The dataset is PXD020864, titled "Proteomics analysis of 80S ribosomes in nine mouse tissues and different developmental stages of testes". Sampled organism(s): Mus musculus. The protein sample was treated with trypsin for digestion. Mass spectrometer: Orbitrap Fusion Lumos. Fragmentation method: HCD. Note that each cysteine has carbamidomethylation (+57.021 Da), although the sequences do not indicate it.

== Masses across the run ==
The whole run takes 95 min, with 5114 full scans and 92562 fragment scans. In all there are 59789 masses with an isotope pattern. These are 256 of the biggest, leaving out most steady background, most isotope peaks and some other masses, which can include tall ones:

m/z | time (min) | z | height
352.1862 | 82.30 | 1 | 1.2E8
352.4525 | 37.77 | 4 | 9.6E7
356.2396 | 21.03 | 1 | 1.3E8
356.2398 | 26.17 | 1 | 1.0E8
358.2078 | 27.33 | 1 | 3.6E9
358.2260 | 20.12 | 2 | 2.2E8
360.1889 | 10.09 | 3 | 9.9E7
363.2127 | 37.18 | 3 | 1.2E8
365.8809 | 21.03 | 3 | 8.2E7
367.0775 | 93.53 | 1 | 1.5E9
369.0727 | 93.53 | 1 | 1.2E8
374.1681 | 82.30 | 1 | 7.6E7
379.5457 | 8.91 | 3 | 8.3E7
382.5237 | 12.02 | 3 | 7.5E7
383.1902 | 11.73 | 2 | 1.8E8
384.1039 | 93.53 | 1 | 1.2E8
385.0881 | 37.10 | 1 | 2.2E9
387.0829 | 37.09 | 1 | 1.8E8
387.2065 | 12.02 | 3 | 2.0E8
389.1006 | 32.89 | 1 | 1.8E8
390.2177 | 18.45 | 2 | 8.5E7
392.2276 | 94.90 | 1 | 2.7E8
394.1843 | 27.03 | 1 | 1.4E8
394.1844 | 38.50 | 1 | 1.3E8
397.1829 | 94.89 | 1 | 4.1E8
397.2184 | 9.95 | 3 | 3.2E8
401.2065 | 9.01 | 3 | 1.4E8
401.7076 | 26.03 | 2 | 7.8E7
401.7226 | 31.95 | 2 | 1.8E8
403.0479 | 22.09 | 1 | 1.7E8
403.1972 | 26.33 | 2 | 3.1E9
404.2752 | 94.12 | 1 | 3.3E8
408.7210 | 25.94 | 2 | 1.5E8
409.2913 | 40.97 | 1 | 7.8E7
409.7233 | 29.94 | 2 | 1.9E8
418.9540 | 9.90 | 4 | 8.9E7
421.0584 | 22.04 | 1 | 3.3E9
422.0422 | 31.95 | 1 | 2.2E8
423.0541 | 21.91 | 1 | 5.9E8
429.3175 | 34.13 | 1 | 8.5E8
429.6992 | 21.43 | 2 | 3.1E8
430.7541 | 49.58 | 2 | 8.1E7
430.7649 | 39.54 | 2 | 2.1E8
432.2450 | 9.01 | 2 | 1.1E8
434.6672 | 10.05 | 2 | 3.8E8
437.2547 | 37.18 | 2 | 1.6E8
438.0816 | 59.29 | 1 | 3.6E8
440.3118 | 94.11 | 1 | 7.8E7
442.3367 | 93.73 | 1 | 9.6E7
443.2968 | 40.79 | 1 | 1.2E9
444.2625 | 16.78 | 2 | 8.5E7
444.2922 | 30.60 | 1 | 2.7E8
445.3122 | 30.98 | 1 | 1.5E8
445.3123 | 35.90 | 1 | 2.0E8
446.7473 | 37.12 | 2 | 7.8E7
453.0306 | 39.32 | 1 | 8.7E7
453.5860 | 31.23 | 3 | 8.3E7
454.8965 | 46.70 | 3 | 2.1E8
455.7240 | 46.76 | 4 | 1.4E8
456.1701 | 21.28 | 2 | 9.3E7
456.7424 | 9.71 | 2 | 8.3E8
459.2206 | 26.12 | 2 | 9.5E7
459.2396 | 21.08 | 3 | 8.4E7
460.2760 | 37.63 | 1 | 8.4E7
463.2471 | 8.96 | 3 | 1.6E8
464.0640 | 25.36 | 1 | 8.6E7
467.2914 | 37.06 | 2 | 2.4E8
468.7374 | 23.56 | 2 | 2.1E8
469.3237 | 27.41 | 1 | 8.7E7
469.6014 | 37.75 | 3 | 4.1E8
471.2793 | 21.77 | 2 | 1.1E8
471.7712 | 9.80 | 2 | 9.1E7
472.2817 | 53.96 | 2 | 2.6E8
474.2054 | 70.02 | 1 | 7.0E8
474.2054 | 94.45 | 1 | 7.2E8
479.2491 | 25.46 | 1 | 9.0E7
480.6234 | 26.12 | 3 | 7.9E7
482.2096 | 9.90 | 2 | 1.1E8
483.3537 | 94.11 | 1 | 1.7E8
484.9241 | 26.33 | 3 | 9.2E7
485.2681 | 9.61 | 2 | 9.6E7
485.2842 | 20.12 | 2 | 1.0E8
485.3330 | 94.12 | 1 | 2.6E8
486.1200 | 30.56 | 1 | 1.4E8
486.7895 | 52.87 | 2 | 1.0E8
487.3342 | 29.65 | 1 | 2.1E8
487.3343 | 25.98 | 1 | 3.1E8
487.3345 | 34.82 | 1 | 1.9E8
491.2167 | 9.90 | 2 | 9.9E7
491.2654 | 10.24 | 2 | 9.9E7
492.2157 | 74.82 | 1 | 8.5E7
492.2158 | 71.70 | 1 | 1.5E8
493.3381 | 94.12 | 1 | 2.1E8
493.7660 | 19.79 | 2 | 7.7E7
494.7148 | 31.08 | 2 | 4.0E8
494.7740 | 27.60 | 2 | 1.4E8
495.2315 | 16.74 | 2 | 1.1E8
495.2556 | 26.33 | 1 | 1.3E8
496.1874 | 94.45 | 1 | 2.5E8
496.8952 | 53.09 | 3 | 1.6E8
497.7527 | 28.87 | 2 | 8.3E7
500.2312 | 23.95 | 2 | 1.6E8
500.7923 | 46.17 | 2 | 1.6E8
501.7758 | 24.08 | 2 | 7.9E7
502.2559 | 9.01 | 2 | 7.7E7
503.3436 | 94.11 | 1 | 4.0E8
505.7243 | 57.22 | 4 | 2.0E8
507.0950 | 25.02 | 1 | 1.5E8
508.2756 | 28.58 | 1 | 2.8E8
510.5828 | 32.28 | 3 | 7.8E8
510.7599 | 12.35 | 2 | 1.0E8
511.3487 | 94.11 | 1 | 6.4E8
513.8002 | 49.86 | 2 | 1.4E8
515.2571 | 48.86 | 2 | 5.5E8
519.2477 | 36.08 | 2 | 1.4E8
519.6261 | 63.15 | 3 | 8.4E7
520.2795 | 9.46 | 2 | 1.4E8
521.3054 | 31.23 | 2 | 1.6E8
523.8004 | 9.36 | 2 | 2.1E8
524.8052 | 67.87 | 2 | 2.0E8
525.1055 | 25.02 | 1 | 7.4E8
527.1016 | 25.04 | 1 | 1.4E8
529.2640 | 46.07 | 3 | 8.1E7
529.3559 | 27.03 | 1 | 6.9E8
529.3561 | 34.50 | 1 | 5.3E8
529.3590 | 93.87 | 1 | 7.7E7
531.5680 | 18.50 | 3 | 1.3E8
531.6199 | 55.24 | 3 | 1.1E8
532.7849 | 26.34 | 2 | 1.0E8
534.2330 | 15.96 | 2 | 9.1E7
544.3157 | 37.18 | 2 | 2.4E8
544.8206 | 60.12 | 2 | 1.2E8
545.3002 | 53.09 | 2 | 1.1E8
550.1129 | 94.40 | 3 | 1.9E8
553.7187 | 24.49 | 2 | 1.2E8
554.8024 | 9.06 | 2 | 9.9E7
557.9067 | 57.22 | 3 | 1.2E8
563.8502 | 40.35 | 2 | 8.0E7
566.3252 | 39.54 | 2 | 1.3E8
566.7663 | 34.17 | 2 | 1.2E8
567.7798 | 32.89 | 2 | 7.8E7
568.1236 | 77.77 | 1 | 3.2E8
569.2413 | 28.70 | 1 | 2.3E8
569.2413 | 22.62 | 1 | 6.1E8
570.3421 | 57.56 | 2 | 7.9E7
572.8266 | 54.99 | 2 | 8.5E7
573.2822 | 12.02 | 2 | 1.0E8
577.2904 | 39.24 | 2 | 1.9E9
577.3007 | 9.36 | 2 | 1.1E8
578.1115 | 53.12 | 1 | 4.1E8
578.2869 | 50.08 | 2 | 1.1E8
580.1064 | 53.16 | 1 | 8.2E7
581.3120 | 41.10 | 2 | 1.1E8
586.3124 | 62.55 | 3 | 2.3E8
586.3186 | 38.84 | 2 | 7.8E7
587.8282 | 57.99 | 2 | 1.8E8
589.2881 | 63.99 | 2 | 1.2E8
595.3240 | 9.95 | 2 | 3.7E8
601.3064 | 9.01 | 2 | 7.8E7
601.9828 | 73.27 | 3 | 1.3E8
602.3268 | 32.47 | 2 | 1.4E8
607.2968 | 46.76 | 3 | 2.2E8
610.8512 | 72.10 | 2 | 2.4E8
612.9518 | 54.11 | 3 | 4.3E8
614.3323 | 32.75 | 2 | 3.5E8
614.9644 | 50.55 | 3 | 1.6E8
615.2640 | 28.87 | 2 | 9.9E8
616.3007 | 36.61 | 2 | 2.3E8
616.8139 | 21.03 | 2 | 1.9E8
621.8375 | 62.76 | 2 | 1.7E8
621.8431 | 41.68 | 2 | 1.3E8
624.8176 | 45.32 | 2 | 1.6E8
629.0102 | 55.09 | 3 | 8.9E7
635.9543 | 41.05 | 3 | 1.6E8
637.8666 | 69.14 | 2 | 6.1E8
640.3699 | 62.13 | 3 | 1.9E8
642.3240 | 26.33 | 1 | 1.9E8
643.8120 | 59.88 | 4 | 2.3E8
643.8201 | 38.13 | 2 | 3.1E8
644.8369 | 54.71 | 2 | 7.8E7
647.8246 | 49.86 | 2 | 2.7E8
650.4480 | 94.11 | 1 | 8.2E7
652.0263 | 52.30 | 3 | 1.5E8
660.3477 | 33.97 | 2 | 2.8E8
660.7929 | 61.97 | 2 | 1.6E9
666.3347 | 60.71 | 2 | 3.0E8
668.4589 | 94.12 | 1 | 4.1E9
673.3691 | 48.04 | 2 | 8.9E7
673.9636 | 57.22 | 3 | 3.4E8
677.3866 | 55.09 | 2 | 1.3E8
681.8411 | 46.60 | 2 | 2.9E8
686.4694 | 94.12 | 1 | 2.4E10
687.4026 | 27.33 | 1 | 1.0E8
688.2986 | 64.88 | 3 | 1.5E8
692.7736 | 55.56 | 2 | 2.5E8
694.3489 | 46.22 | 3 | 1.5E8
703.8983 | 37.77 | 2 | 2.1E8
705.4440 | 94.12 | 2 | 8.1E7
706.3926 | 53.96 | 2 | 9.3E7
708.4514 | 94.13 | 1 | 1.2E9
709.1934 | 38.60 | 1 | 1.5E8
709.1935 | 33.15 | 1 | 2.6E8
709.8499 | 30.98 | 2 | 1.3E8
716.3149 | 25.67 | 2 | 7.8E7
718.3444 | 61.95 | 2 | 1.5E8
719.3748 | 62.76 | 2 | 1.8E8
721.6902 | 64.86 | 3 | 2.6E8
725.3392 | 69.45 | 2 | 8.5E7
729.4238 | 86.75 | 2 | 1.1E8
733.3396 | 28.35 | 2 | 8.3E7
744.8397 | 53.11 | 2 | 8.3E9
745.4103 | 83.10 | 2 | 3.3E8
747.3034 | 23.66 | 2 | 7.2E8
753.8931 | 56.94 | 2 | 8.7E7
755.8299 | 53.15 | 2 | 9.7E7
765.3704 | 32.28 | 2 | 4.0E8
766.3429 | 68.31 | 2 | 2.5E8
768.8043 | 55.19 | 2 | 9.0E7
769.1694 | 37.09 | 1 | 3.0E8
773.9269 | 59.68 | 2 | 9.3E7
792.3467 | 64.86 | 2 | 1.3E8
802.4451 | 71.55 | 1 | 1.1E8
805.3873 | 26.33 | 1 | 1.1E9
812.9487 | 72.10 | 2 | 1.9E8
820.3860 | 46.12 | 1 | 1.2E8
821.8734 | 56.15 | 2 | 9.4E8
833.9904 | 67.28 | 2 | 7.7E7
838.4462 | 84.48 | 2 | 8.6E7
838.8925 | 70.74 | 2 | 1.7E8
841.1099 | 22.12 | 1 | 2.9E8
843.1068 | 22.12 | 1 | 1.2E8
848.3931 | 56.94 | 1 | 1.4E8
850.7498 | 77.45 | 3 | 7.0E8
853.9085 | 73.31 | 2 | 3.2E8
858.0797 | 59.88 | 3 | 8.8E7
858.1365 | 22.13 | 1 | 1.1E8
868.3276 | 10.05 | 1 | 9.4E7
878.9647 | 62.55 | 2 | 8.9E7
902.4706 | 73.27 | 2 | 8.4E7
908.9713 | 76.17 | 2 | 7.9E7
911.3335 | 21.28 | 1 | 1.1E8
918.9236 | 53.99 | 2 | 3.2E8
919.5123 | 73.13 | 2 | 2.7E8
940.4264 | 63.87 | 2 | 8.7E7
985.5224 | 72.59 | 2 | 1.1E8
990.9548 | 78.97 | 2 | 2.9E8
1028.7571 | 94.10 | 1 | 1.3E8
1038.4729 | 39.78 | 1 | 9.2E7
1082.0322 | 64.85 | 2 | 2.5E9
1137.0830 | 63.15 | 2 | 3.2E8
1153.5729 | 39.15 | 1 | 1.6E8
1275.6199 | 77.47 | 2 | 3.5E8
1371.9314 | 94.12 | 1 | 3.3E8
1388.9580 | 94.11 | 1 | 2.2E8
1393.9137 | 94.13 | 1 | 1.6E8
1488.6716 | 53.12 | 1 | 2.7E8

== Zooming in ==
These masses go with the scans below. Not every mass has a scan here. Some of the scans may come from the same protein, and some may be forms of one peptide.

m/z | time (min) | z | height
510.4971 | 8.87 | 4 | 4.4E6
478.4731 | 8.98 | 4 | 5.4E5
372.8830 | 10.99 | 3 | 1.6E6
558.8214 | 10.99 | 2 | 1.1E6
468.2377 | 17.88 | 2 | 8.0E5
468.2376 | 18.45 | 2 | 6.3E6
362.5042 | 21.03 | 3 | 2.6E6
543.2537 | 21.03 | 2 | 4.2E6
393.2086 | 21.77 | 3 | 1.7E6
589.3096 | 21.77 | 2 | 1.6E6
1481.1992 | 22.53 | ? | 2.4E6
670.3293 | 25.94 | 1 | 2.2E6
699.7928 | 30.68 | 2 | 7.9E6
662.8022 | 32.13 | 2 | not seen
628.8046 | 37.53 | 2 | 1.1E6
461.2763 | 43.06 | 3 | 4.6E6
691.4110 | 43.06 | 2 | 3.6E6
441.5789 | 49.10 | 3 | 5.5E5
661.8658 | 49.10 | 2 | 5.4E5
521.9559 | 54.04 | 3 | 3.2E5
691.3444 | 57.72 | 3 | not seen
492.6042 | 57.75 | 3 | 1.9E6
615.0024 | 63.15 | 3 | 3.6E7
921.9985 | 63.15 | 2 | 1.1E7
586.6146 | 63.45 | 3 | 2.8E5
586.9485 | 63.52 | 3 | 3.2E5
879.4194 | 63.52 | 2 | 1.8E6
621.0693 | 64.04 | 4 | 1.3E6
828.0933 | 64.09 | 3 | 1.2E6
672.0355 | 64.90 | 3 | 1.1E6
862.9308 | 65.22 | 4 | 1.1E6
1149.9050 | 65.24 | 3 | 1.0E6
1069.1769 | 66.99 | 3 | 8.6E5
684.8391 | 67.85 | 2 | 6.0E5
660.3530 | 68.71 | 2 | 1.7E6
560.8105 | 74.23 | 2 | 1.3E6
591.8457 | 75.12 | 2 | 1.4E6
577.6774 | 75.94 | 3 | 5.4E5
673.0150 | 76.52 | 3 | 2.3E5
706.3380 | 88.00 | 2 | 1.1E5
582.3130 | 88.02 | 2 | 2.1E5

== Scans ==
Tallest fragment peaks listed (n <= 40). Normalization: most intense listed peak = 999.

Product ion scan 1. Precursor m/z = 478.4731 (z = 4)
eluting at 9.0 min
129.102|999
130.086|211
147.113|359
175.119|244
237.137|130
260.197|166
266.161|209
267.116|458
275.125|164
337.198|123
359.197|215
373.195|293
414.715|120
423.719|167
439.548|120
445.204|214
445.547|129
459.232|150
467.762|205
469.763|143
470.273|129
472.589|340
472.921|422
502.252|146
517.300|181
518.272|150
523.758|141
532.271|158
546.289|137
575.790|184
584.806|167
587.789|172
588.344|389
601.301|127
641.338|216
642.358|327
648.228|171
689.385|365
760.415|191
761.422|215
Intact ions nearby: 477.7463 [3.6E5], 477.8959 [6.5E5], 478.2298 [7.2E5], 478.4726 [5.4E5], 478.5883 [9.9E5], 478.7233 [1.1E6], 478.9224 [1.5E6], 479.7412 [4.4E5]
Top hit: HHEDEIDHHSKEIER 0.90
From: ATPase inhibitor, mitochondrial (Atp5if1, O35143)
Fragment annotation: 175.119: y1 | 275.125: b2 | 518.272: y8^2 | 546.289: y4 | 575.790: y9^2 | 648.228: b5 | 761.422: y6

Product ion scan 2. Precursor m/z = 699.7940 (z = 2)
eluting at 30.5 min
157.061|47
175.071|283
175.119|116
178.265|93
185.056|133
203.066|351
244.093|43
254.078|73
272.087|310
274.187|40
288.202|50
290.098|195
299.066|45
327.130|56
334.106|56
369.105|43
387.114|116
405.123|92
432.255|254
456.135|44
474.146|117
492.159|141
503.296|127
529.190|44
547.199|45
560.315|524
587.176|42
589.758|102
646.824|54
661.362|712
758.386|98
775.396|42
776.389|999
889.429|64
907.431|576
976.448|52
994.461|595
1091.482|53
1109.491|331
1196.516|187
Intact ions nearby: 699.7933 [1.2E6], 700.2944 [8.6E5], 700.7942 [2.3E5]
Top hit: DSSDSMDTGAGSIR 0.99
From: ATPase inhibitor, mitochondrial (Atp5if1, O35143)
Fragment annotation: 175.071: a2 | 175.119: y1 | 185.056: b2-H2O | 203.066: b2 | 272.087: b3-H2O | 288.202: y2 | 290.098: b3 | 334.106: int. DSM | 387.114: b4-H2O | 405.123: b4 | 432.255: y4 | 474.146: b5-H2O | 492.159: b5 | 503.296: y5 | 560.315: y6 | 589.758: y12-H2O^2 | 661.362: y7 | 758.386: y8-H2O | 776.389: y8 | 889.429: y9-H2O | 907.431: y9 | 976.448: y10-H2O | 994.461: y10 | 1091.482: y11-H2O | 1109.491: y11 | 1196.516: y12

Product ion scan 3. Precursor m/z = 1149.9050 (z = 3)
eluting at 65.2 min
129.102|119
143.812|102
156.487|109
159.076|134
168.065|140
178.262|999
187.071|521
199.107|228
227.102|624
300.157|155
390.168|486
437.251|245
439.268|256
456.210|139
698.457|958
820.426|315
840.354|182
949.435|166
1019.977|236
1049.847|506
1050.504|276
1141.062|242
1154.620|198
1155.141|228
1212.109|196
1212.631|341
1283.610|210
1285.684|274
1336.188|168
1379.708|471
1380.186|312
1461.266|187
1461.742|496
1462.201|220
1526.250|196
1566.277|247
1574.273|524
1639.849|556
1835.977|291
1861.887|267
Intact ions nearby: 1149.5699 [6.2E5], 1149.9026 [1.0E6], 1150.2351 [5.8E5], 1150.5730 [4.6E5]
Top hit: DALPEYSTFDVNMKPVPQEACQEVPVNKLK isolated at M+1 0.90
From: Large ribosomal subunit protein bL19m (Mrpl19, Q9D338)
Fragment annotation: 129.102: y1-H2O | 159.076: a2 | 187.071: b2 | 300.157: b3 | 390.168: int. PEY | 439.268: int. PVNK | 698.457: y6 | 820.426: y14^2 | 1154.620: y20^2 | 1212.109: y21^2 | 1285.684: y11 | 1336.188: y23^2 | 1379.708: y24^2 | 1574.273: y27^2 | 1639.849: y14 | 1835.977: y16

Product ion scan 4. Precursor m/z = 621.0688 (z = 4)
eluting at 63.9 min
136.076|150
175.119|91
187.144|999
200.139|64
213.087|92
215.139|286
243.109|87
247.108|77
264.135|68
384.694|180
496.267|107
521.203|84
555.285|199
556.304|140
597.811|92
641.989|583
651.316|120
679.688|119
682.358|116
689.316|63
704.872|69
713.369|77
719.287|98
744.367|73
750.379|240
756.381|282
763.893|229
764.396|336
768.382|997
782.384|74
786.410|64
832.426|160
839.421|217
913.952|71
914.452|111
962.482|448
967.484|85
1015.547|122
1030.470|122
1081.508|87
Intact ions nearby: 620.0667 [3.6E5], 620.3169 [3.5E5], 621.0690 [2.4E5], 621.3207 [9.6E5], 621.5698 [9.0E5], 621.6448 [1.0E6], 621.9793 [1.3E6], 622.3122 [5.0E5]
Top hit: TLETLPYHYQLMPEYASLRR 0.99
From: Plasmalemma vesicle-associated protein (Plvap, Q91VC4)
Fragment annotation: 136.076: imm. Y | 175.119: y1 | 187.144: a2 | 215.139: b2 | 496.267: y8^2 | 521.203: int. MPEY | 555.285: y13^3 | 641.989: y15^3 | 679.688: y16^3 | 682.358: y11^2 | 713.369: y17^3 | 756.381: y18^3 | 763.893: y12^2 | 764.396: y12^2 13C | 832.426: y13^2 | 913.952: y14^2 | 914.452: y14^2 13C | 962.482: y15^2
Likely co-fragmented peptide: QYYTLLNQAPDMLHR (3+, m/z 621.65): 556.304: y4 | 768.382: y6 | 839.421: y7 | 967.484: y8

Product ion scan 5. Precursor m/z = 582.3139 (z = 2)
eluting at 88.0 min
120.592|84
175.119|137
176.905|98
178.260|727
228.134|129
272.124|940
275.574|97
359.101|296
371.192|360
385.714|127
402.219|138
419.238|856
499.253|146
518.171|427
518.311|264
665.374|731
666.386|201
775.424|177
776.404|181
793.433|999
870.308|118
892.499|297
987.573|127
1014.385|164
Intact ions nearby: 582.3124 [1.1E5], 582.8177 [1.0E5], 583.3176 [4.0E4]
Top hit: (+43.01)-DIVQFVPFR 0.90
From: Copine-3 (Cpne3, Q8BT60) (or a close relative)
Fragment annotation: 175.119: y1 | 228.134: int. VQ | 272.124: b2 | 371.192: b3 | 402.219: y3-NH3 | 419.238: y3 | 499.253: b4 | 518.311: y4 | 665.374: y5 | 776.404: y6-NH3 | 793.433: y6 | 892.499: y7

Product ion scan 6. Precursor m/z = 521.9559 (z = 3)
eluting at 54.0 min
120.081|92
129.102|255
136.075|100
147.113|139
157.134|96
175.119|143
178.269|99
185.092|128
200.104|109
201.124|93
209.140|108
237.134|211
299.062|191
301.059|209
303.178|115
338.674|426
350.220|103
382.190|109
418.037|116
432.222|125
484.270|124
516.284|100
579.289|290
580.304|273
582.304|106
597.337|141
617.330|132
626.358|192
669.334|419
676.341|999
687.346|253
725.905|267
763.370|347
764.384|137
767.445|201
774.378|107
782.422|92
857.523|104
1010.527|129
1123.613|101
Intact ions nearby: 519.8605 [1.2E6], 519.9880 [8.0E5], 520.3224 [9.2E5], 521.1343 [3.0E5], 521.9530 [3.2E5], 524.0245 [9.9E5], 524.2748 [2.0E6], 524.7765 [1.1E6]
Top hit: (+42.01)-AAQKINEGLEHLAK 0.99
From: Gamma-soluble NSF attachment protein (Napg, Q9CWZ7)
Fragment annotation: 129.102: y1-H2O | 147.113: y1 | 185.092: b2 | 201.124: y2-NH3 | 484.270: b9^2 | 516.284: prec-NH3^3 | 580.304: y5-NH3 | 597.337: y5 | 626.358: y11^2 | 725.905: y13^2 | 767.445: y7 | 1010.527: y9 | 1123.613: y10
Likely co-fragmented peptide: HVISYSLSPFEQR (3+, m/z 521.60): 175.119: y1 | 237.134: b2 | 303.178: y2 | 350.220: b3 | 432.222: y3 | 579.289: y4 | 676.341: y5 | 687.346: b6 | 763.370: y6

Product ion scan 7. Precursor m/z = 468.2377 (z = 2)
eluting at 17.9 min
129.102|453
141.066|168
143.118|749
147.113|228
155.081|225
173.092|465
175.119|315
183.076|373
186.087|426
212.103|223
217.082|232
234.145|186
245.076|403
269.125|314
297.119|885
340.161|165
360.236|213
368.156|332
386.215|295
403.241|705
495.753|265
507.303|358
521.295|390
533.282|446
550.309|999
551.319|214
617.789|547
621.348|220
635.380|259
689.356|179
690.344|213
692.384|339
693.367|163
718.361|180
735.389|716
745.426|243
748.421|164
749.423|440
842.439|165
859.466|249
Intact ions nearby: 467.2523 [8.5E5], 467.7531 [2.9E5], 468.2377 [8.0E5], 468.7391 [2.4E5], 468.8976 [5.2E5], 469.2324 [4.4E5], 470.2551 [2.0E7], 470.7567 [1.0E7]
Top hit: EAGGAFGK(+43.01)R 0.90
From: ATPase inhibitor, mitochondrial (Atp5if1, O35143)
Fragment annotation: 173.092: a2 | 175.119: y1 | 183.076: b2-H2O | 186.087: int. AGG | 297.119: b4-H2O | 368.156: b5-H2O | 386.215: y3-NH3 | 403.241: y3 | 533.282: y4-NH3 | 550.309: y4 | 621.348: y5 | 718.361: y7-NH3 | 735.389: y7

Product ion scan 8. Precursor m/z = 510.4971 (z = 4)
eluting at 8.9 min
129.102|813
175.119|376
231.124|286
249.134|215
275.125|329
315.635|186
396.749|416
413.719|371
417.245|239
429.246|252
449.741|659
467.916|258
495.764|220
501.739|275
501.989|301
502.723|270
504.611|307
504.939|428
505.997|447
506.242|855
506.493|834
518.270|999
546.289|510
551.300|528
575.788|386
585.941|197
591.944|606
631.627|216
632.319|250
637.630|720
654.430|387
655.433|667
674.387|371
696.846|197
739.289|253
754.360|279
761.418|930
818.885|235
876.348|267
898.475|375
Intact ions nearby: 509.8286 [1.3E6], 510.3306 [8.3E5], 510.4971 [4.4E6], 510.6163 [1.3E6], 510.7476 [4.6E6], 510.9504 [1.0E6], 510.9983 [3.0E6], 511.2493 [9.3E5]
Relative to scan 1, this peptide measures about 128.10 Da heavier. Recurring here: that scan's y1, y4, y6, y8^2 and y9^2.
Top hit: KHHEDEIDHHSKEIER 0.99
From: ATPase inhibitor, mitochondrial (Atp5if1, O35143)
Fragment annotation: 175.119: y1 | 249.134: b2-NH3 | 275.125: int. HH | 315.635: b5-NH3^2 | 417.245: y3 | 449.741: y7^2 | 502.723: b8^2 | 505.997: prec-H2O^4 | 506.242: prec-NH3^4 | 506.493: prec-NH3^4 13C | 518.270: y8^2 | 546.289: y4 | 575.788: y9^2 | 591.944: y14^3 | 637.630: y15^3 | 674.387: y5 | 696.846: y11^2 | 754.360: y12^2 | 761.418: y6 | 818.885: y13^2 | 898.475: y7

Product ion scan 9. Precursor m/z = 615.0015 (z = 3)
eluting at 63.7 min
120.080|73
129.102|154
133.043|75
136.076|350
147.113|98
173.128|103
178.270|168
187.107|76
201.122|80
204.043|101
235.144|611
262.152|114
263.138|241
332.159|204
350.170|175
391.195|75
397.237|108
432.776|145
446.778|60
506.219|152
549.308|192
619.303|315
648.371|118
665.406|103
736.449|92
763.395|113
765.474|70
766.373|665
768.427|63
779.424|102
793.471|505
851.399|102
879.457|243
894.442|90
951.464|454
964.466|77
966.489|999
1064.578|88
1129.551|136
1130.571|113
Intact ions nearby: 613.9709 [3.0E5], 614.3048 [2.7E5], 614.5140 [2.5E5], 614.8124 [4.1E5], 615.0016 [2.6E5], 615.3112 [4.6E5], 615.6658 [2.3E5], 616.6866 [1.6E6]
Top hit: LNRLPAAGVGDMVMATVK 0.99
From: Large ribosomal subunit protein uL14 (Rpl23, P62830)
Fragment annotation: 129.102: y1-H2O | 147.113: y1 | 201.122: y4-NH3^2 | 397.237: b8^2 | 446.778: b9^2 | 549.308: y5 | 648.371: y6 | 665.406: b6 | 736.449: b7 | 765.474: a8 | 779.424: y7 | 793.471: b8 | 894.442: y8 | 951.464: y9 | 1064.578: b11
Likely co-fragmented peptide: VYSLFLDESR (2+, m/z 614.81): 262.152: y2 | 263.138: b2 | 350.170: b3 | 391.195: y3 | 506.219: y4 | 619.303: y5 | 766.373: y6 | 879.457: y7 | 966.489: y8 | 1129.551: y9

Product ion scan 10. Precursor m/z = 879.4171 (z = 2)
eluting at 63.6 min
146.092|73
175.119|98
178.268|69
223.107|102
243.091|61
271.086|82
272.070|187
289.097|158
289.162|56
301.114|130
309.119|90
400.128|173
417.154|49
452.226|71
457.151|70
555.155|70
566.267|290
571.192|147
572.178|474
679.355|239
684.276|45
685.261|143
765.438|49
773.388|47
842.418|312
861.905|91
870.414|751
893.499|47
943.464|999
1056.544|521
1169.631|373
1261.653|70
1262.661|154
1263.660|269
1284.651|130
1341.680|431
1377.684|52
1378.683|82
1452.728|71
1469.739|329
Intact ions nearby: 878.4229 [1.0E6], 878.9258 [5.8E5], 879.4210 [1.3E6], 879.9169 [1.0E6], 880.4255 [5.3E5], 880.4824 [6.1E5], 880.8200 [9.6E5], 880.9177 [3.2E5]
Top hit: QCQGDLITYINYNR 0.99
From: Plasmalemma vesicle-associated protein (Plvap, Q91VC4)
Fragment annotation: 175.119: y1 | 271.086: b2-H2O | 272.070: b2-NH3 | 289.097: b2 | 289.162: y2 | 301.114: int. QGD | 400.128: b3-NH3 | 417.154: b3 | 452.226: y3 | 457.151: b4-NH3 | 566.267: y4 | 571.192: b5-H2O | 572.178: b5-NH3 | 679.355: y5 | 684.276: b6-H2O | 685.261: b6-NH3 | 842.418: y6 | 870.414: prec-H2O^2 | 943.464: y7 | 1056.544: y8 | 1169.631: y9 | 1284.651: y10 | 1341.680: y11 | 1469.739: y12

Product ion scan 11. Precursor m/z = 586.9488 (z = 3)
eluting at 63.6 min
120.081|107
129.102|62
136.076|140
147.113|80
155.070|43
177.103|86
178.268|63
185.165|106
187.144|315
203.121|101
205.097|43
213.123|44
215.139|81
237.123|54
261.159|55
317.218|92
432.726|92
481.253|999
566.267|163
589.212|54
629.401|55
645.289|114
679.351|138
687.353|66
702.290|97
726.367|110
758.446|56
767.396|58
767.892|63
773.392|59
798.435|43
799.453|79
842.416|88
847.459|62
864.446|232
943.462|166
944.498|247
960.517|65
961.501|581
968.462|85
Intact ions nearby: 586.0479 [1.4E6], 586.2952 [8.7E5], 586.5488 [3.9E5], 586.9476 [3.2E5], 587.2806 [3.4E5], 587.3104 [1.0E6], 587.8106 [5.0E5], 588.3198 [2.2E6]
Top hit: QCQGDLITYINYNR isolated at M+1 0.90
From: Plasmalemma vesicle-associated protein (Plvap, Q91VC4)
Fragment annotation: 136.076: imm. Y | 566.267: y4 | 679.351: y5 | 702.290: b6 | 726.367: y12-H2O^2 | 842.416: y6 | 943.462: y7

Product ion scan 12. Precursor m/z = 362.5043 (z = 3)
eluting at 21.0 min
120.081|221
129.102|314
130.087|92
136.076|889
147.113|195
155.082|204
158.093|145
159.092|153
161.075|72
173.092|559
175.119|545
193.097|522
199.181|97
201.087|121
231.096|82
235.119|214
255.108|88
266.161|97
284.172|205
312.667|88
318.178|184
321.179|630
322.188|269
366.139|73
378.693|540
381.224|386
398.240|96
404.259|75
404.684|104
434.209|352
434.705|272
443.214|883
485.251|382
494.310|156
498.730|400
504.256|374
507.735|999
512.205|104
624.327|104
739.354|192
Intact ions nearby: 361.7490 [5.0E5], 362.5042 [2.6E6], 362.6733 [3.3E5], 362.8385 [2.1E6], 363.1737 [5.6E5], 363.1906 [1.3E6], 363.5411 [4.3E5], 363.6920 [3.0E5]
Top hit: AEEDRYFR 0.99
From: ATPase inhibitor, mitochondrial (Atp5if1, O35143)
Fragment annotation: 120.081: imm. F | 136.076: imm. Y | 158.093: y1-NH3 | 173.092: a2 | 175.119: y1 | 201.087: b2 | 312.667: y4-NH3^2 | 321.179: y4^2 | 322.188: y2 | 378.693: y5^2 | 434.209: y6-H2O^2 | 434.705: y6-NH3^2 | 443.214: y6^2 | 485.251: y3 | 498.730: y7-H2O^2 | 507.735: y7^2 | 624.327: y4-NH3 | 739.354: y5-NH3

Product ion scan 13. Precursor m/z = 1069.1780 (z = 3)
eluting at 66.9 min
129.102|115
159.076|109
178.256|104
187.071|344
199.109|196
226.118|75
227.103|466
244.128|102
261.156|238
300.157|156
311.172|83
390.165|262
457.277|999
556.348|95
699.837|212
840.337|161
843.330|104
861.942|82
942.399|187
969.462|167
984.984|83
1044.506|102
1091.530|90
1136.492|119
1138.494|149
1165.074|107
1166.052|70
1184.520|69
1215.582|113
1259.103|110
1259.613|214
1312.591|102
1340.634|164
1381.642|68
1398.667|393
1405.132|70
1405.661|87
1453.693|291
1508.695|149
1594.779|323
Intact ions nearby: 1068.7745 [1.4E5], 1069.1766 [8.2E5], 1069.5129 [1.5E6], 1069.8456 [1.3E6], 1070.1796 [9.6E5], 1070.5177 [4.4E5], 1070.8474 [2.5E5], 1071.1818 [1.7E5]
Top hit: DALPEYSTFDVNMKPVPQEACQEVPVNK 0.99
From: Large ribosomal subunit protein bL19m (Mrpl19, Q9D338)
Fragment annotation: 129.102: y1-H2O | 159.076: a2 | 187.071: b2 | 199.109: int. PE-CO | 226.118: int. PQ | 227.103: int. PE | 244.128: y2-NH3 | 261.156: y2 | 300.157: b3 | 311.172: int. PVN | 390.165: int. PEY | 457.277: y4 | 556.348: y5 | 699.837: y12^2 | 861.942: y15^2 | 969.462: y25^3 | 1044.506: y9 | 1091.530: y19^2 | 1165.074: y20^2 | 1215.582: y21^2 | 1259.103: y22^2 | 1259.613: y22^2 13C | 1340.634: y23^2 | 1381.642: y12-NH3 | 1398.667: y12 | 1453.693: y25^2 | 1594.779: y14

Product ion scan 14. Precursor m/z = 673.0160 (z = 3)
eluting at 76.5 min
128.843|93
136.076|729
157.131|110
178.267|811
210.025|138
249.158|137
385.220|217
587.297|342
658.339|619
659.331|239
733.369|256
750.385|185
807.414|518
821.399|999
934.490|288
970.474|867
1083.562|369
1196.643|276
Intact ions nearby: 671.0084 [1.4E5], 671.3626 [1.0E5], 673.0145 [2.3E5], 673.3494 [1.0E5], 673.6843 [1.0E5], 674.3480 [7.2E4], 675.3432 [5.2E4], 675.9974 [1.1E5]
Top hit: (+43.01)-GLVHTQAGYLLYAAMTHK 0.30; something else 0.70
From: Acetyl-coenzyme A synthetase 2-like, mitochondrial (Acss1, Q99NB1), if the peptide is right
Fragment annotation: 136.076: imm. Y | 385.220: y3 | 587.297: y5 | 658.339: y6 | 733.369: b7-NH3 | 750.385: b7 | 807.414: b8 | 821.399: y7 | 934.490: y8 | 970.474: b9 | 1083.562: b10 | 1196.643: b11

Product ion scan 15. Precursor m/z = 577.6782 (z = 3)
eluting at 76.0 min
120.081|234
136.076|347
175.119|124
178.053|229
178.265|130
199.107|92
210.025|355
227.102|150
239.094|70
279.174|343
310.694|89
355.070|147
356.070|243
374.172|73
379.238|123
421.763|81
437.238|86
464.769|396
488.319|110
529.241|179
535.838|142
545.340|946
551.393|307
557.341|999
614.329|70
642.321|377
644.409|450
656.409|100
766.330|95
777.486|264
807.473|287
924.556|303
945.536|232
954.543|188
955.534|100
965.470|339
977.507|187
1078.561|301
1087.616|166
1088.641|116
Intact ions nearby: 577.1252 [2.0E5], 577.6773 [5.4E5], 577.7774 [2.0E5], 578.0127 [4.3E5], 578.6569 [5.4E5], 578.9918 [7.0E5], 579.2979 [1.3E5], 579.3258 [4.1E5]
Top hit: KVLPIPEFYVGSILR 0.99
From: Large ribosomal subunit protein bL19m (Mrpl19, Q9D338)
Fragment annotation: 120.081: imm. F | 136.076: imm. Y | 175.119: y1 | 374.172: int. PEF | 437.238: int. PIPE | 488.319: y4 | 545.340: y5 | 551.393: b5 | 644.409: y6 | 777.486: b7 | 807.473: y7 | 924.556: b8 | 954.543: y8 | 1087.616: b9
Likely co-fragmented peptide: DYLHLPPEIVPATLR (3+, m/z 578.66): 529.241: b4 | 557.341: y5 | 642.321: b5 | 656.409: y6 | 965.470: b8 | 1078.561: b9

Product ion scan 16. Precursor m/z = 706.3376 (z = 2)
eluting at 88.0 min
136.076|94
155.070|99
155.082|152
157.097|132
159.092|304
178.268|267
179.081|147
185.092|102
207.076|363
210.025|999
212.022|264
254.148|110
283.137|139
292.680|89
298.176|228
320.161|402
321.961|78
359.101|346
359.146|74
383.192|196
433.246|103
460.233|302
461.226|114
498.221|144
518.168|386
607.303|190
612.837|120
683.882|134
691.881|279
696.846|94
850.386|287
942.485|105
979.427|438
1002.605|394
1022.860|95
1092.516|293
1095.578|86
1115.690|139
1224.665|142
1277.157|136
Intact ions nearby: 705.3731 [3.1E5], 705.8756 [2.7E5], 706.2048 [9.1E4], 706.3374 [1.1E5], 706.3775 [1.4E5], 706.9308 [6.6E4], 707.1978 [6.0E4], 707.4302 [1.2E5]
Top hit: (+43.01)-YLLEQDFPGMR 0.90
From: EH domain-containing protein 4 (Ehd4, Q9EQP2) (or a close relative)
Fragment annotation: 136.076: imm. Y | 179.081: a1 | 207.076: b1 | 320.161: b2 | 433.246: b3 | 460.233: y4 | 607.303: y5 | 850.386: y7 | 979.427: y8 | 1092.516: y9

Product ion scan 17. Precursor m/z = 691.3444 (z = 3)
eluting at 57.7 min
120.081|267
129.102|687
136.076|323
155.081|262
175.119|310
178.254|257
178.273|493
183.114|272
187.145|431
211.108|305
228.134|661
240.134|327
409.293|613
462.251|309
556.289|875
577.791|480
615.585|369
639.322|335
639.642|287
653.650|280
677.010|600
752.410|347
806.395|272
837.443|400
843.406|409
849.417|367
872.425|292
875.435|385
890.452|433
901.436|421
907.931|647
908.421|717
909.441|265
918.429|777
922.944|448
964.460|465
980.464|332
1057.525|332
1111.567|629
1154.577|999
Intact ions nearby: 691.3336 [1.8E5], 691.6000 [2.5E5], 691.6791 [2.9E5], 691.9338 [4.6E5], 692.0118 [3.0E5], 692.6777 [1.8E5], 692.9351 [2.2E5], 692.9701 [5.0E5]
Top hit: no peptide assigned

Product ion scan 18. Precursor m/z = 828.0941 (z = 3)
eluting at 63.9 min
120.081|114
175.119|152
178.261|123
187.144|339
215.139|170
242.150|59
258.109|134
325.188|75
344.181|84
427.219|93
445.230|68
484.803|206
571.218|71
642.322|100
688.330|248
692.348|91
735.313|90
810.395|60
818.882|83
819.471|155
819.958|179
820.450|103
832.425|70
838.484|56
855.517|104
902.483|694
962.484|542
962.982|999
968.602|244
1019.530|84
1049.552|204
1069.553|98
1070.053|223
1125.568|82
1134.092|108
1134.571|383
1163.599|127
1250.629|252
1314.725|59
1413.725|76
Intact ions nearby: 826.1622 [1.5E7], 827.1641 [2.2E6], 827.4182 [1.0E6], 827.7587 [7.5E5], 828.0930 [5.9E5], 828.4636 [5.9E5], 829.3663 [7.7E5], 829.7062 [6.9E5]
Top hit: TLETLPYHYQLMPEYASLRR isolated at M+1 0.90
From: Plasmalemma vesicle-associated protein (Plvap, Q91VC4)
Fragment annotation: 175.119: y1 | 187.144: a2 | 215.139: b2 | 344.181: b3 | 427.219: b4-H2O | 445.230: b4 | 832.425: y13^2 | 962.484: y15^2 | 962.982: y15^2 13C | 1069.553: y17^2 | 1070.053: y17^2 13C | 1125.568: y18-NH3^2

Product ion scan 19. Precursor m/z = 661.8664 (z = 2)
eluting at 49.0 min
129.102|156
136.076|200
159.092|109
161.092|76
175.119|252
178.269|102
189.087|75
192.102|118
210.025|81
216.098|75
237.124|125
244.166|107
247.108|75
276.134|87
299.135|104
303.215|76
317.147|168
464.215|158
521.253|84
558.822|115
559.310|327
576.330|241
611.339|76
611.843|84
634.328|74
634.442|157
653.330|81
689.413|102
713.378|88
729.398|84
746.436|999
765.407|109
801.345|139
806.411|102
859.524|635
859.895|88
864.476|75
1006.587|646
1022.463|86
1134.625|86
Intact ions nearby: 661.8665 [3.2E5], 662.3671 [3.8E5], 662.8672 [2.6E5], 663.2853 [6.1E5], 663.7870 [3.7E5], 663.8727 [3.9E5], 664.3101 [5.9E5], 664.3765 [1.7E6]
Top hit: TSQFLGICIKR 0.99
From: Large ribosomal subunit protein bL19m (Mrpl19, Q9D338)
Fragment annotation: 161.092: a2 | 175.119: y1 | 189.087: b2 | 216.098: int. SQ | 276.134: int. QF | 299.135: b3-H2O | 303.215: y2 | 317.147: b3 | 464.215: b4 | 559.310: y4-NH3 | 576.330: y4 | 611.339: y10^2 | 611.843: y10^2 13C | 634.328: b6 | 689.413: y5 | 729.398: b7-H2O | 746.436: y6 | 859.524: y7 | 1006.587: y8

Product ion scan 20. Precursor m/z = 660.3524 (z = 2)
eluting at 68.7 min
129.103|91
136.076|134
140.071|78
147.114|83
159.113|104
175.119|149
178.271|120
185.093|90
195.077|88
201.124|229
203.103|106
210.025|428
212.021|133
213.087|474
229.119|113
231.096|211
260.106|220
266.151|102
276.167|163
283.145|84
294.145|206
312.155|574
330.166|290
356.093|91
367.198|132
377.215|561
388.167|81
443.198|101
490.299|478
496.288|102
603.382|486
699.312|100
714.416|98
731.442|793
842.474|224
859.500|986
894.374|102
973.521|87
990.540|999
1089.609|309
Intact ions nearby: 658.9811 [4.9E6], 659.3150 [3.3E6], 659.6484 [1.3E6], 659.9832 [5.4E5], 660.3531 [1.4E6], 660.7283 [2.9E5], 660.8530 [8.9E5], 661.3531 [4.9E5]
Top hit: ETVMQQLLTTR 0.99
From: Plasmalemma vesicle-associated protein (Plvap, Q91VC4)
Fragment annotation: 175.119: y1 | 201.124: int. TV | 203.103: a2 | 213.087: b2-H2O | 231.096: b2 | 260.106: int. MQ | 276.167: y2 | 312.155: b3-H2O | 330.166: b3 | 377.215: y3 | 388.167: int. MQQ | 443.198: b4-H2O | 490.299: y4 | 603.382: y5 | 699.312: b6-H2O | 714.416: y6-NH3 | 731.442: y6 | 842.474: y7-NH3 | 859.500: y7 | 973.521: y8-NH3 | 990.540: y8 | 1089.609: y9

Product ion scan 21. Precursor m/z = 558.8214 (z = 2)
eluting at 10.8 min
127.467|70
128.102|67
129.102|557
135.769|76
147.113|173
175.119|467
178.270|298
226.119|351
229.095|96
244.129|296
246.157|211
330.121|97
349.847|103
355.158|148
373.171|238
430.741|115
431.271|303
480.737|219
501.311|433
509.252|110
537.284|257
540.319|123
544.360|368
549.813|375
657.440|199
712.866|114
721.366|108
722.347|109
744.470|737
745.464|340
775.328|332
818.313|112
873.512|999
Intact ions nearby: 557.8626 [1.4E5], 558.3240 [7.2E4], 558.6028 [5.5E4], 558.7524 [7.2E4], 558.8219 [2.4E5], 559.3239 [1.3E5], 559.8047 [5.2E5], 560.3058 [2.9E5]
Top hit: DKESLLAGKR 0.99
From: Plasmalemma vesicle-associated protein (Plvap, Q91VC4)
Fragment annotation: 175.119: y1 | 226.119: b2-H2O | 244.129: b2 | 355.158: b3-H2O | 373.171: b3 | 431.271: y4 | 501.311: y9^2 | 544.360: y5 | 549.813: prec-H2O^2 | 657.440: y6 | 744.470: y7 | 873.512: y8

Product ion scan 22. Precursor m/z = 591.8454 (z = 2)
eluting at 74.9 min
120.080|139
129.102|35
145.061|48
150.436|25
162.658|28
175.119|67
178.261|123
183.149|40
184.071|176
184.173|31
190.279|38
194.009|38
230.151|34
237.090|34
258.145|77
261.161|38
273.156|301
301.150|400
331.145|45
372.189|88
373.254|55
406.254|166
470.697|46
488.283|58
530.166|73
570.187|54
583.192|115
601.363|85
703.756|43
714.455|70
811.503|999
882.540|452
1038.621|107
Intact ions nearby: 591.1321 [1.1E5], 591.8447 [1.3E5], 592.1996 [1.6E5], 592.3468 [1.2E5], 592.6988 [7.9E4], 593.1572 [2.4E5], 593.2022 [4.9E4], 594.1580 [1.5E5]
Top hit: (+43.01)-TGVAPIIDVVR 0.90
From: Large ribosomal subunit protein uL15 (Rpl27a, P14115)
Fragment annotation: 145.061: b1 | 175.119: y1 | 184.071: b2-H2O | 273.156: a3 | 301.150: b3 | 372.189: b4 | 373.254: y3 | 406.254: y7^2 | 488.283: y4 | 601.363: y5 | 714.455: y6 | 811.503: y7 | 882.540: y8 | 1038.621: y10

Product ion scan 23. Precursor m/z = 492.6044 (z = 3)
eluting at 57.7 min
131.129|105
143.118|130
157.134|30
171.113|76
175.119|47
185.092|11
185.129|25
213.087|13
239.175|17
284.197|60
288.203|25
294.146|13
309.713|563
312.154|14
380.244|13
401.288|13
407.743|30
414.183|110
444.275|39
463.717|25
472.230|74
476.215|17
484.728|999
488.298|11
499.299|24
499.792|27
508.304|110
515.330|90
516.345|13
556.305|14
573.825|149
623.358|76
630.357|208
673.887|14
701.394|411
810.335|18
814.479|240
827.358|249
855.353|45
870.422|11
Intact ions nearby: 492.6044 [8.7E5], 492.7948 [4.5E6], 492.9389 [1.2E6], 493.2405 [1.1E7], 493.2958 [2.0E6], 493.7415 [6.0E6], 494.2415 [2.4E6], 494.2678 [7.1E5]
Top hit: ETVMQQLLTTRR 0.90
From: Plasmalemma vesicle-associated protein (Plvap, Q91VC4)
Fragment annotation: 175.119: y1 | 213.087: b2-H2O | 312.154: b3-H2O | 380.244: y6^2 | 444.275: y7^2 | 499.299: y8-H2O^2 | 499.792: y8-NH3^2 | 508.304: y8^2 | 573.825: y9^2 | 623.358: y10^2 | 673.887: y11^2

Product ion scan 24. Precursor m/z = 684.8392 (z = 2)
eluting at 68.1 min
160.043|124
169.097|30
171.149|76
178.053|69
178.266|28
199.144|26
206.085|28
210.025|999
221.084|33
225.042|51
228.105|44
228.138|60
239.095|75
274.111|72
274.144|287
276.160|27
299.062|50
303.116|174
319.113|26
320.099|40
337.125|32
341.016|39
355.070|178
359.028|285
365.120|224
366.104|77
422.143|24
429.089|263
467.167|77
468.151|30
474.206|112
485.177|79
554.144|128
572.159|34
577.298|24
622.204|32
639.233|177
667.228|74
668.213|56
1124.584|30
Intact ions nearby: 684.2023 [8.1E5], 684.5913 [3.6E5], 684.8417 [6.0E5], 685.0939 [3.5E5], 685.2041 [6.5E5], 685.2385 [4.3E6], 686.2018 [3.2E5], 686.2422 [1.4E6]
Top hit: YLLEQDFPGMR 0.60; something else 0.40
From: EH domain-containing protein 4 (Ehd4, Q9EQP2) (or a close relative), if the peptide is right
Fragment annotation: no ion series assigned

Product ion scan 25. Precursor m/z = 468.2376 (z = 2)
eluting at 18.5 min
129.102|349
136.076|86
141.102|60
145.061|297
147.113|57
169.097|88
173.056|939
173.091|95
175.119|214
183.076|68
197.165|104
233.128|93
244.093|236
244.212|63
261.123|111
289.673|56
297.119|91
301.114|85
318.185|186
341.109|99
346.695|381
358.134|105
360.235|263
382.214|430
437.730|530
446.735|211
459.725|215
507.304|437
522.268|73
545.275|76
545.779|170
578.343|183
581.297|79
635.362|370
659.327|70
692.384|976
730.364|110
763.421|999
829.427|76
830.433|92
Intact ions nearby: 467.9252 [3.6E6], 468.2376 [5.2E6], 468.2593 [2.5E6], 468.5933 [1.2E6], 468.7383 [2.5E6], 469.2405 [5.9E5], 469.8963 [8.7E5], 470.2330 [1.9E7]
Top hit: (+43.01)-EAGGAFGKR 0.90
From: ATPase inhibitor, mitochondrial (Atp5if1, O35143)
Fragment annotation: 145.061: a1 | 173.056: b1 | 175.119: y1 | 244.093: b2 | 289.673: y5^2 | 301.114: b3 | 318.185: y6^2 | 346.695: y7^2 | 358.134: b4 | 360.235: y3 | 382.214: y8^2 | 459.725: prec-NH3^2 | 507.304: y4 | 578.343: y5 | 635.362: y6 | 692.384: y7 | 763.421: y8

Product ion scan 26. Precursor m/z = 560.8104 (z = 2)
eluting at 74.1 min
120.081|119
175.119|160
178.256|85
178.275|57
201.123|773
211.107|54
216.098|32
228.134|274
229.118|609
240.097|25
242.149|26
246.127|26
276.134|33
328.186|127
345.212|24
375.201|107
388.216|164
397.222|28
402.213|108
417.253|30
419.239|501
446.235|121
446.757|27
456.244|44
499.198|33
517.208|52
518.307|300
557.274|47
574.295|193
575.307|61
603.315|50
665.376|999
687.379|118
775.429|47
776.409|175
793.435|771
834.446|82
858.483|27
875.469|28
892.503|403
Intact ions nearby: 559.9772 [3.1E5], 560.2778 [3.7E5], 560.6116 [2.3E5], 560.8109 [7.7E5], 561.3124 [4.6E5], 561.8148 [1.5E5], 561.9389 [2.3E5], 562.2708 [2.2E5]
Against scan 5, the neutral mass is about 43.01 Da lighter. Shared peaks include scan 5's y1, y3, y4, y5, y6 and y7. Shifted by that mass: scan 5's b2 to 229.118, b3 to 328.186, b4 to 456.244.
Top hit: DIVQFVPFR 0.99
From: Copine-3 (Cpne3, Q8BT60) (or a close relative)
Fragment annotation: 120.081: imm. F | 175.119: y1 | 201.123: a2 | 211.107: b2-H2O | 228.134: int. VQ | 229.118: b2 | 276.134: int. QF | 328.186: b3 | 397.222: y6^2 | 402.213: y3-NH3 | 419.239: y3 | 446.757: y7^2 | 456.244: b4 | 518.307: y4 | 603.315: b5 | 665.376: y5 | 776.409: y6-NH3 | 793.435: y6 | 875.469: y7-NH3 | 892.503: y7
Likely co-fragmented peptide: QMEQISQFLQAAER (3+, m/z 560.28): 375.201: y3 | 446.235: y4 | 517.208: b4 | 574.295: y5 | 687.379: y6 | 834.446: y7

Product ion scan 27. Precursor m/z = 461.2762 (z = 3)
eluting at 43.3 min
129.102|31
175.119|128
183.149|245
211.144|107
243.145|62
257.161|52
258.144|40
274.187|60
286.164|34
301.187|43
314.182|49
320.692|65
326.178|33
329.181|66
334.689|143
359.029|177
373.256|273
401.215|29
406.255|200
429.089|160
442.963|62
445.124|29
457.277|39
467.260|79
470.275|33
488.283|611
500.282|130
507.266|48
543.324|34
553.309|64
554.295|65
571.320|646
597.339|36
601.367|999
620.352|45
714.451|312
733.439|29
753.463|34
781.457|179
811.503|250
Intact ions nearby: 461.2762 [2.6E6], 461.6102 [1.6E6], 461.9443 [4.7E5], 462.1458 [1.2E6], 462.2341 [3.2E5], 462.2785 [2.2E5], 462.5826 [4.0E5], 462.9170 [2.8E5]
Relative to scan 22, this peptide measures about 199.13 Da heavier. Shared peaks include that scan's y1, y3, y4, y5, y6, y7 and y7^2. Shifted by that mass: that scan's b3 to 500.282 (b5 here), b4 to 571.320 (b6 here).
Top hit: NKTGVAPIIDVVR 0.99
From: Large ribosomal subunit protein uL15 (Rpl27a, P14115)
Fragment annotation: 175.119: y1 | 183.149: int. PI-CO | 211.144: int. PI | 243.145: b2 | 257.161: y2-NH3 | 258.144: int. TGV | 274.187: y2 | 286.164: b6^2 | 301.187: y5^2 | 329.181: int. TGVA | 334.689: b7^2 | 373.256: y3 | 401.215: b4 | 406.255: y7^2 | 470.275: y4-H2O | 488.283: y4 | 500.282: b5 | 543.324: a6 | 553.309: b6-H2O | 554.295: b6-NH3 | 571.320: b6 | 601.367: y5 | 714.451: y6 | 753.463: a8 | 781.457: b8 | 811.503: y7

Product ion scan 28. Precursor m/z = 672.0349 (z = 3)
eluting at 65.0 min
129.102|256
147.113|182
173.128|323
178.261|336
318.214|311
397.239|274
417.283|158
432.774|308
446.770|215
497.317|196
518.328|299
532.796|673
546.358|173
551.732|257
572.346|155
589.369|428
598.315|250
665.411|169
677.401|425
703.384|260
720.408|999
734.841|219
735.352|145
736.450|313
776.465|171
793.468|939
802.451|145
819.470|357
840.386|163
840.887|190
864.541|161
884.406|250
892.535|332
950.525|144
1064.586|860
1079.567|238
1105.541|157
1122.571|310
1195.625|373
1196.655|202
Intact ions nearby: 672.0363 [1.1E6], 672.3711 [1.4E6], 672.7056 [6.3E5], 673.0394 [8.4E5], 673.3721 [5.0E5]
Compared with scan 9, the neutral mass is about 171.10 Da heavier. Recurring here: scan 9's b6, b7, b8, b8^2, b9^2, b11 and y1. Shifted by that mass: that scan's y5 to 720.408 (y6 here), y6 to 819.470 (y7 here), y7 to 950.525 (y8 here), y9 to 1122.571 (y10 here).
Top hit: LNRLPAAGVGDMVMATVK(+43.01)K 0.90
From: Large ribosomal subunit protein uL14 (Rpl23, P62830)
Fragment annotation: 129.102: y1-H2O | 147.113: y1 | 318.214: y2 | 397.239: b8^2 | 417.283: y3 | 446.770: b9^2 | 497.317: b4 | 518.328: y4 | 532.796: b11^2 | 572.346: y5-NH3 | 589.369: y5 | 598.315: b12^2 | 665.411: b6 | 703.384: y6-NH3 | 720.408: y6 | 736.450: b7 | 793.468: b8 | 802.451: y7-NH3 | 819.470: y7 | 864.541: a9 | 892.535: b9 | 950.525: y8 | 1064.586: b11 | 1105.541: y10-NH3 | 1122.571: y10 | 1195.625: b12

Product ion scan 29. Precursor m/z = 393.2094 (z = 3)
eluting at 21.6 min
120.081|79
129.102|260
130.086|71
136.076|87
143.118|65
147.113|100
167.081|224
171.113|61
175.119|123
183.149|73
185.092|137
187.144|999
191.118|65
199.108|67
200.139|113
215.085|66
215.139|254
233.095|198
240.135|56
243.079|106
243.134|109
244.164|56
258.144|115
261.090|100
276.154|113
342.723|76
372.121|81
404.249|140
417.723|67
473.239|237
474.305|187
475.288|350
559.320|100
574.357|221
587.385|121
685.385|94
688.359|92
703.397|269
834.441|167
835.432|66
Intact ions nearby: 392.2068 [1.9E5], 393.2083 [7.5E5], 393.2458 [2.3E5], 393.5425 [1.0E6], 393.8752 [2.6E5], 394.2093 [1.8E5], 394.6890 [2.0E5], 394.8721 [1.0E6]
Top hit: TLEMEVAKEK 0.99
From: Plasmalemma vesicle-associated protein (Plvap, Q91VC4)
Fragment annotation: 129.102: y1-H2O | 130.086: y1-NH3 | 143.118: int. VA-CO | 147.113: y1 | 171.113: int. VA | 187.144: a2 | 200.139: int. AK | 215.139: b2 | 233.095: int. EM-CO | 243.079: int. EM-H2O | 243.134: int. LE | 258.144: y2-H2O | 261.090: int. EM | 276.154: y2 | 404.249: y3 | 417.723: y7^2 | 473.239: y8-H2O^2 | 475.288: y4 | 574.357: y5 | 685.385: y6-H2O | 703.397: y6 | 834.441: y7

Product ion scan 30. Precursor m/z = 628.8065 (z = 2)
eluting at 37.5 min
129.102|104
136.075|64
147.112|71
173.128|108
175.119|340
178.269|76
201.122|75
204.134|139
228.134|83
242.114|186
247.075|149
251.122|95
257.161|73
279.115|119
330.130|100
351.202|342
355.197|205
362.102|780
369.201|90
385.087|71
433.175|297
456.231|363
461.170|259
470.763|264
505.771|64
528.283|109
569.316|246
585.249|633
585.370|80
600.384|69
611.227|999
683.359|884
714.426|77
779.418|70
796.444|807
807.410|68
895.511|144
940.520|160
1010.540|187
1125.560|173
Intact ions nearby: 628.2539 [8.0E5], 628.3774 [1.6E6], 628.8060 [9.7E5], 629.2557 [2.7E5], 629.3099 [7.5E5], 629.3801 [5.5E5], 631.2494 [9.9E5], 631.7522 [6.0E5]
Top hit: MDDVINISGHR 0.99
From: Acetyl-coenzyme A synthetase 2-like, mitochondrial (Acss1, Q99NB1)
Fragment annotation: 173.128: int. IS-CO | 175.119: y1 | 201.122: int. IS | 228.134: int. IN | 247.075: b2 | 330.130: int. DDV | 362.102: b3 | 369.201: y3 | 433.175: a4 | 456.231: y4 | 461.170: b4 | 505.771: y9^2 | 569.316: y5 | 683.359: y6 | 779.418: y7-NH3 | 796.444: y7 | 895.511: y8 | 1010.540: y9 | 1125.560: y10

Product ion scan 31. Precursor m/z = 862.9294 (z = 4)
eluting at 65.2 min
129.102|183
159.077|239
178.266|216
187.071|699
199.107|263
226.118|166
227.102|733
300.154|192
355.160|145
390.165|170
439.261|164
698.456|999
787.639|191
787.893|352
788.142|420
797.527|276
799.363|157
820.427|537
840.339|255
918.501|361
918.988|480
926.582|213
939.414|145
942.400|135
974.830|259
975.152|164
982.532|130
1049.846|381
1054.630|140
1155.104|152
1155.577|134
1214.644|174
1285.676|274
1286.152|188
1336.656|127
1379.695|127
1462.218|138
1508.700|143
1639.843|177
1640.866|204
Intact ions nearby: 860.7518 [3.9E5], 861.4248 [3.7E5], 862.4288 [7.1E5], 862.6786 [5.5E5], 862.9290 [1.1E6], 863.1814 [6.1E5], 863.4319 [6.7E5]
Top hit: DALPEYSTFDVNMKPVPQEACQEVPVNKLK isolated at M+2 0.65; DALPEYSTFDVN(+0.98)MKPVPQEACQEVPVNKLK isolated at M+1 0.20
A deamidated peptide is hard to tell from a heavier isotope of the unmodified one.
From: Large ribosomal subunit protein bL19m (Mrpl19, Q9D338)
Fragment annotation, taking the likeliest candidate: 129.102: y1-H2O | 159.077: a2 | 187.071: b2 | 199.107: int. PE-CO | 226.118: int. PQ | 227.102: int. PE | 300.154: b3 | 355.160: int. PQE | 390.165: int. PEY | 698.456: y6 | 787.639: y27^4 | 787.893: y27^4 13C | 788.142: y27^4 13C2 | 797.527: y7 | 820.427: y14^2 | 918.501: y16^2 | 926.582: y8 | 982.532: y17^2 | 1049.846: y27^3 | 1054.630: y9 | 1214.644: y10 | 1285.676: y11 | 1379.695: y24^2 | 1639.843: y14

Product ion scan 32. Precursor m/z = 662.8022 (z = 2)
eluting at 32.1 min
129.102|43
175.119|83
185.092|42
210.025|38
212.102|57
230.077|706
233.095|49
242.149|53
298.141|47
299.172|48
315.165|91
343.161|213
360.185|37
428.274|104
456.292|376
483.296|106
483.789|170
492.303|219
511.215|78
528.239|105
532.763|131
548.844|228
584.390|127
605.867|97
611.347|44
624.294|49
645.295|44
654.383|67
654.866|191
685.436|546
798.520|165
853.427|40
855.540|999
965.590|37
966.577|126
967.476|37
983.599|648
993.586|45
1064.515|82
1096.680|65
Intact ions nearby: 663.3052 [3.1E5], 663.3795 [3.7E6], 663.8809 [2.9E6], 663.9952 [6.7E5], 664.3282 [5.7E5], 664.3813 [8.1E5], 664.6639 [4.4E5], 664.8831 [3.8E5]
Top hit: EMPNMFGKENK 0.90
From: EH domain-containing protein 4 (Ehd4, Q9EQP2)
Fragment annotation: 129.102: y1-H2O | 233.095: a2 | 532.763: y9^2 | 853.427: y7 | 967.476: y8 | 1064.515: y9

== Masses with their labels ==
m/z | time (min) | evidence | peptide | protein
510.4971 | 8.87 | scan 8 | KHHEDEIDHHSKEIER | Atp5if1
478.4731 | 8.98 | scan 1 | HHEDEIDHHSKEIER | Atp5if1
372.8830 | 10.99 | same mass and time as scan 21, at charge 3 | DKESLLAGKR | Plvap
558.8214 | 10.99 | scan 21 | DKESLLAGKR | Plvap
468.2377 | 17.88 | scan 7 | EAGGAFGK(+43.01)R | Atp5if1
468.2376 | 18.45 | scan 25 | (+43.01)-EAGGAFGKR | Atp5if1
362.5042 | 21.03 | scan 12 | AEEDRYFR | Atp5if1
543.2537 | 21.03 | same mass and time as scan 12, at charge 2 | AEEDRYFR | Atp5if1
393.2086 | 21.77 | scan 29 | TLEMEVAKEK | Plvap
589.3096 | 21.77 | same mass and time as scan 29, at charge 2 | TLEMEVAKEK | Plvap
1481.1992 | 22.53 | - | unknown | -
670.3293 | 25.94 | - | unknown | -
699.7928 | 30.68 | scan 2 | DSSDSMDTGAGSIR | Atp5if1
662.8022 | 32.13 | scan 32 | EMPNMFGKENK | Ehd4
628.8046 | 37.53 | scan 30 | MDDVINISGHR | Acss1
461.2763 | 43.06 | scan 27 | NKTGVAPIIDVVR | Rpl27a
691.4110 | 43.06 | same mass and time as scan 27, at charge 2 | NKTGVAPIIDVVR | Rpl27a
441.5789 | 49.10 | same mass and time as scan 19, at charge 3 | TSQFLGICIKR | Mrpl19
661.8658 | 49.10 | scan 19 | TSQFLGICIKR | Mrpl19
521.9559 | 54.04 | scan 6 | (+42.01)-AAQKINEGLEHLAK | Napg
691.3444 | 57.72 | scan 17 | unknown | -
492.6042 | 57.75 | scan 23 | ETVMQQLLTTRR | Plvap
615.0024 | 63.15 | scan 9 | LNRLPAAGVGDMVMATVK | Rpl23
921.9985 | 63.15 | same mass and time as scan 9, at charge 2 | LNRLPAAGVGDMVMATVK | Rpl23
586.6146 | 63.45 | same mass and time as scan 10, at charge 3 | QCQGDLITYINYNR | Plvap
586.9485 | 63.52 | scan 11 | QCQGDLITYINYNR isolated at M+1 | Plvap
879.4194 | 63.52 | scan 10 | QCQGDLITYINYNR | Plvap
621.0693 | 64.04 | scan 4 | TLETLPYHYQLMPEYASLRR | Plvap
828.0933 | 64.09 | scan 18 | TLETLPYHYQLMPEYASLRR isolated at M+1 | Plvap
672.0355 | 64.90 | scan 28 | LNRLPAAGVGDMVMATVK(+43.01)K | Rpl23
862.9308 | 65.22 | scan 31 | DALPEYSTFDVNMKPVPQEACQEVPVNKLK isolated at M+2 (uncertain) | Mrpl19
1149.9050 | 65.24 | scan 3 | DALPEYSTFDVNMKPVPQEACQEVPVNKLK isolated at M+1 | Mrpl19
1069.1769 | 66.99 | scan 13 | DALPEYSTFDVNMKPVPQEACQEVPVNK | Mrpl19
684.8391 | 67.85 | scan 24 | YLLEQDFPGMR (uncertain) | Ehd4 (or a close relative), if the peptide is right
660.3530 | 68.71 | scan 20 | ETVMQQLLTTR | Plvap
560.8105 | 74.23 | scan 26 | DIVQFVPFR | Cpne3 (or a close relative)
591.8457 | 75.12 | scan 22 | (+43.01)-TGVAPIIDVVR | Rpl27a
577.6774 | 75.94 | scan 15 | KVLPIPEFYVGSILR | Mrpl19
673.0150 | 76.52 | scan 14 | (+43.01)-GLVHTQAGYLLYAAMTHK (only a guess) | Acss1, if the peptide is right
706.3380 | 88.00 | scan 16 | (+43.01)-YLLEQDFPGMR | Ehd4 (or a close relative)
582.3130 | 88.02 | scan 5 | (+43.01)-DIVQFVPFR | Cpne3 (or a close relative)

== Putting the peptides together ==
- Scans 1, 2, 7, 8, 12 and 25: 5 peptides of ATPase inhibitor, mitochondrial (Atp5if1, O35143). These scans cover residues 28-50, 53-60 and 72-87 of its 106 residues.
- Scans 3, 13, 15, 19 and 31: 4 peptides of Large ribosomal subunit protein bL19m (Mrpl19, Q9D338). These scans cover residues 104-118, 130-140 and 192-221 of its 292 residues.
- Scans 4, 10, 11, 18, 20, 21, 23 and 29: 6 peptides of Plasmalemma vesicle-associated protein (Plvap, Q91VC4). These scans cover residues 95-106, 117-130, 166-175, 181-190 and 248-267 of its 438 residues.
- Scans 9 and 28: 2 peptides of Large ribosomal subunit protein uL14 (Rpl23, P62830). These scans cover residues 49-67 of its 140 residues.
- Scans 16 and 32: 2 peptides of EH domain-containing protein 4 (Ehd4, Q9EQP2). These scans cover residues 80-90 and 320-330 of its 541 residues. 1 of the peptides could also come from a close relative. Scan 24 may belong here too.
- Scans 22 and 27: 2 peptides of Large ribosomal subunit protein uL15 (Rpl27a, P14115). These scans cover residues 93-105 of its 148 residues.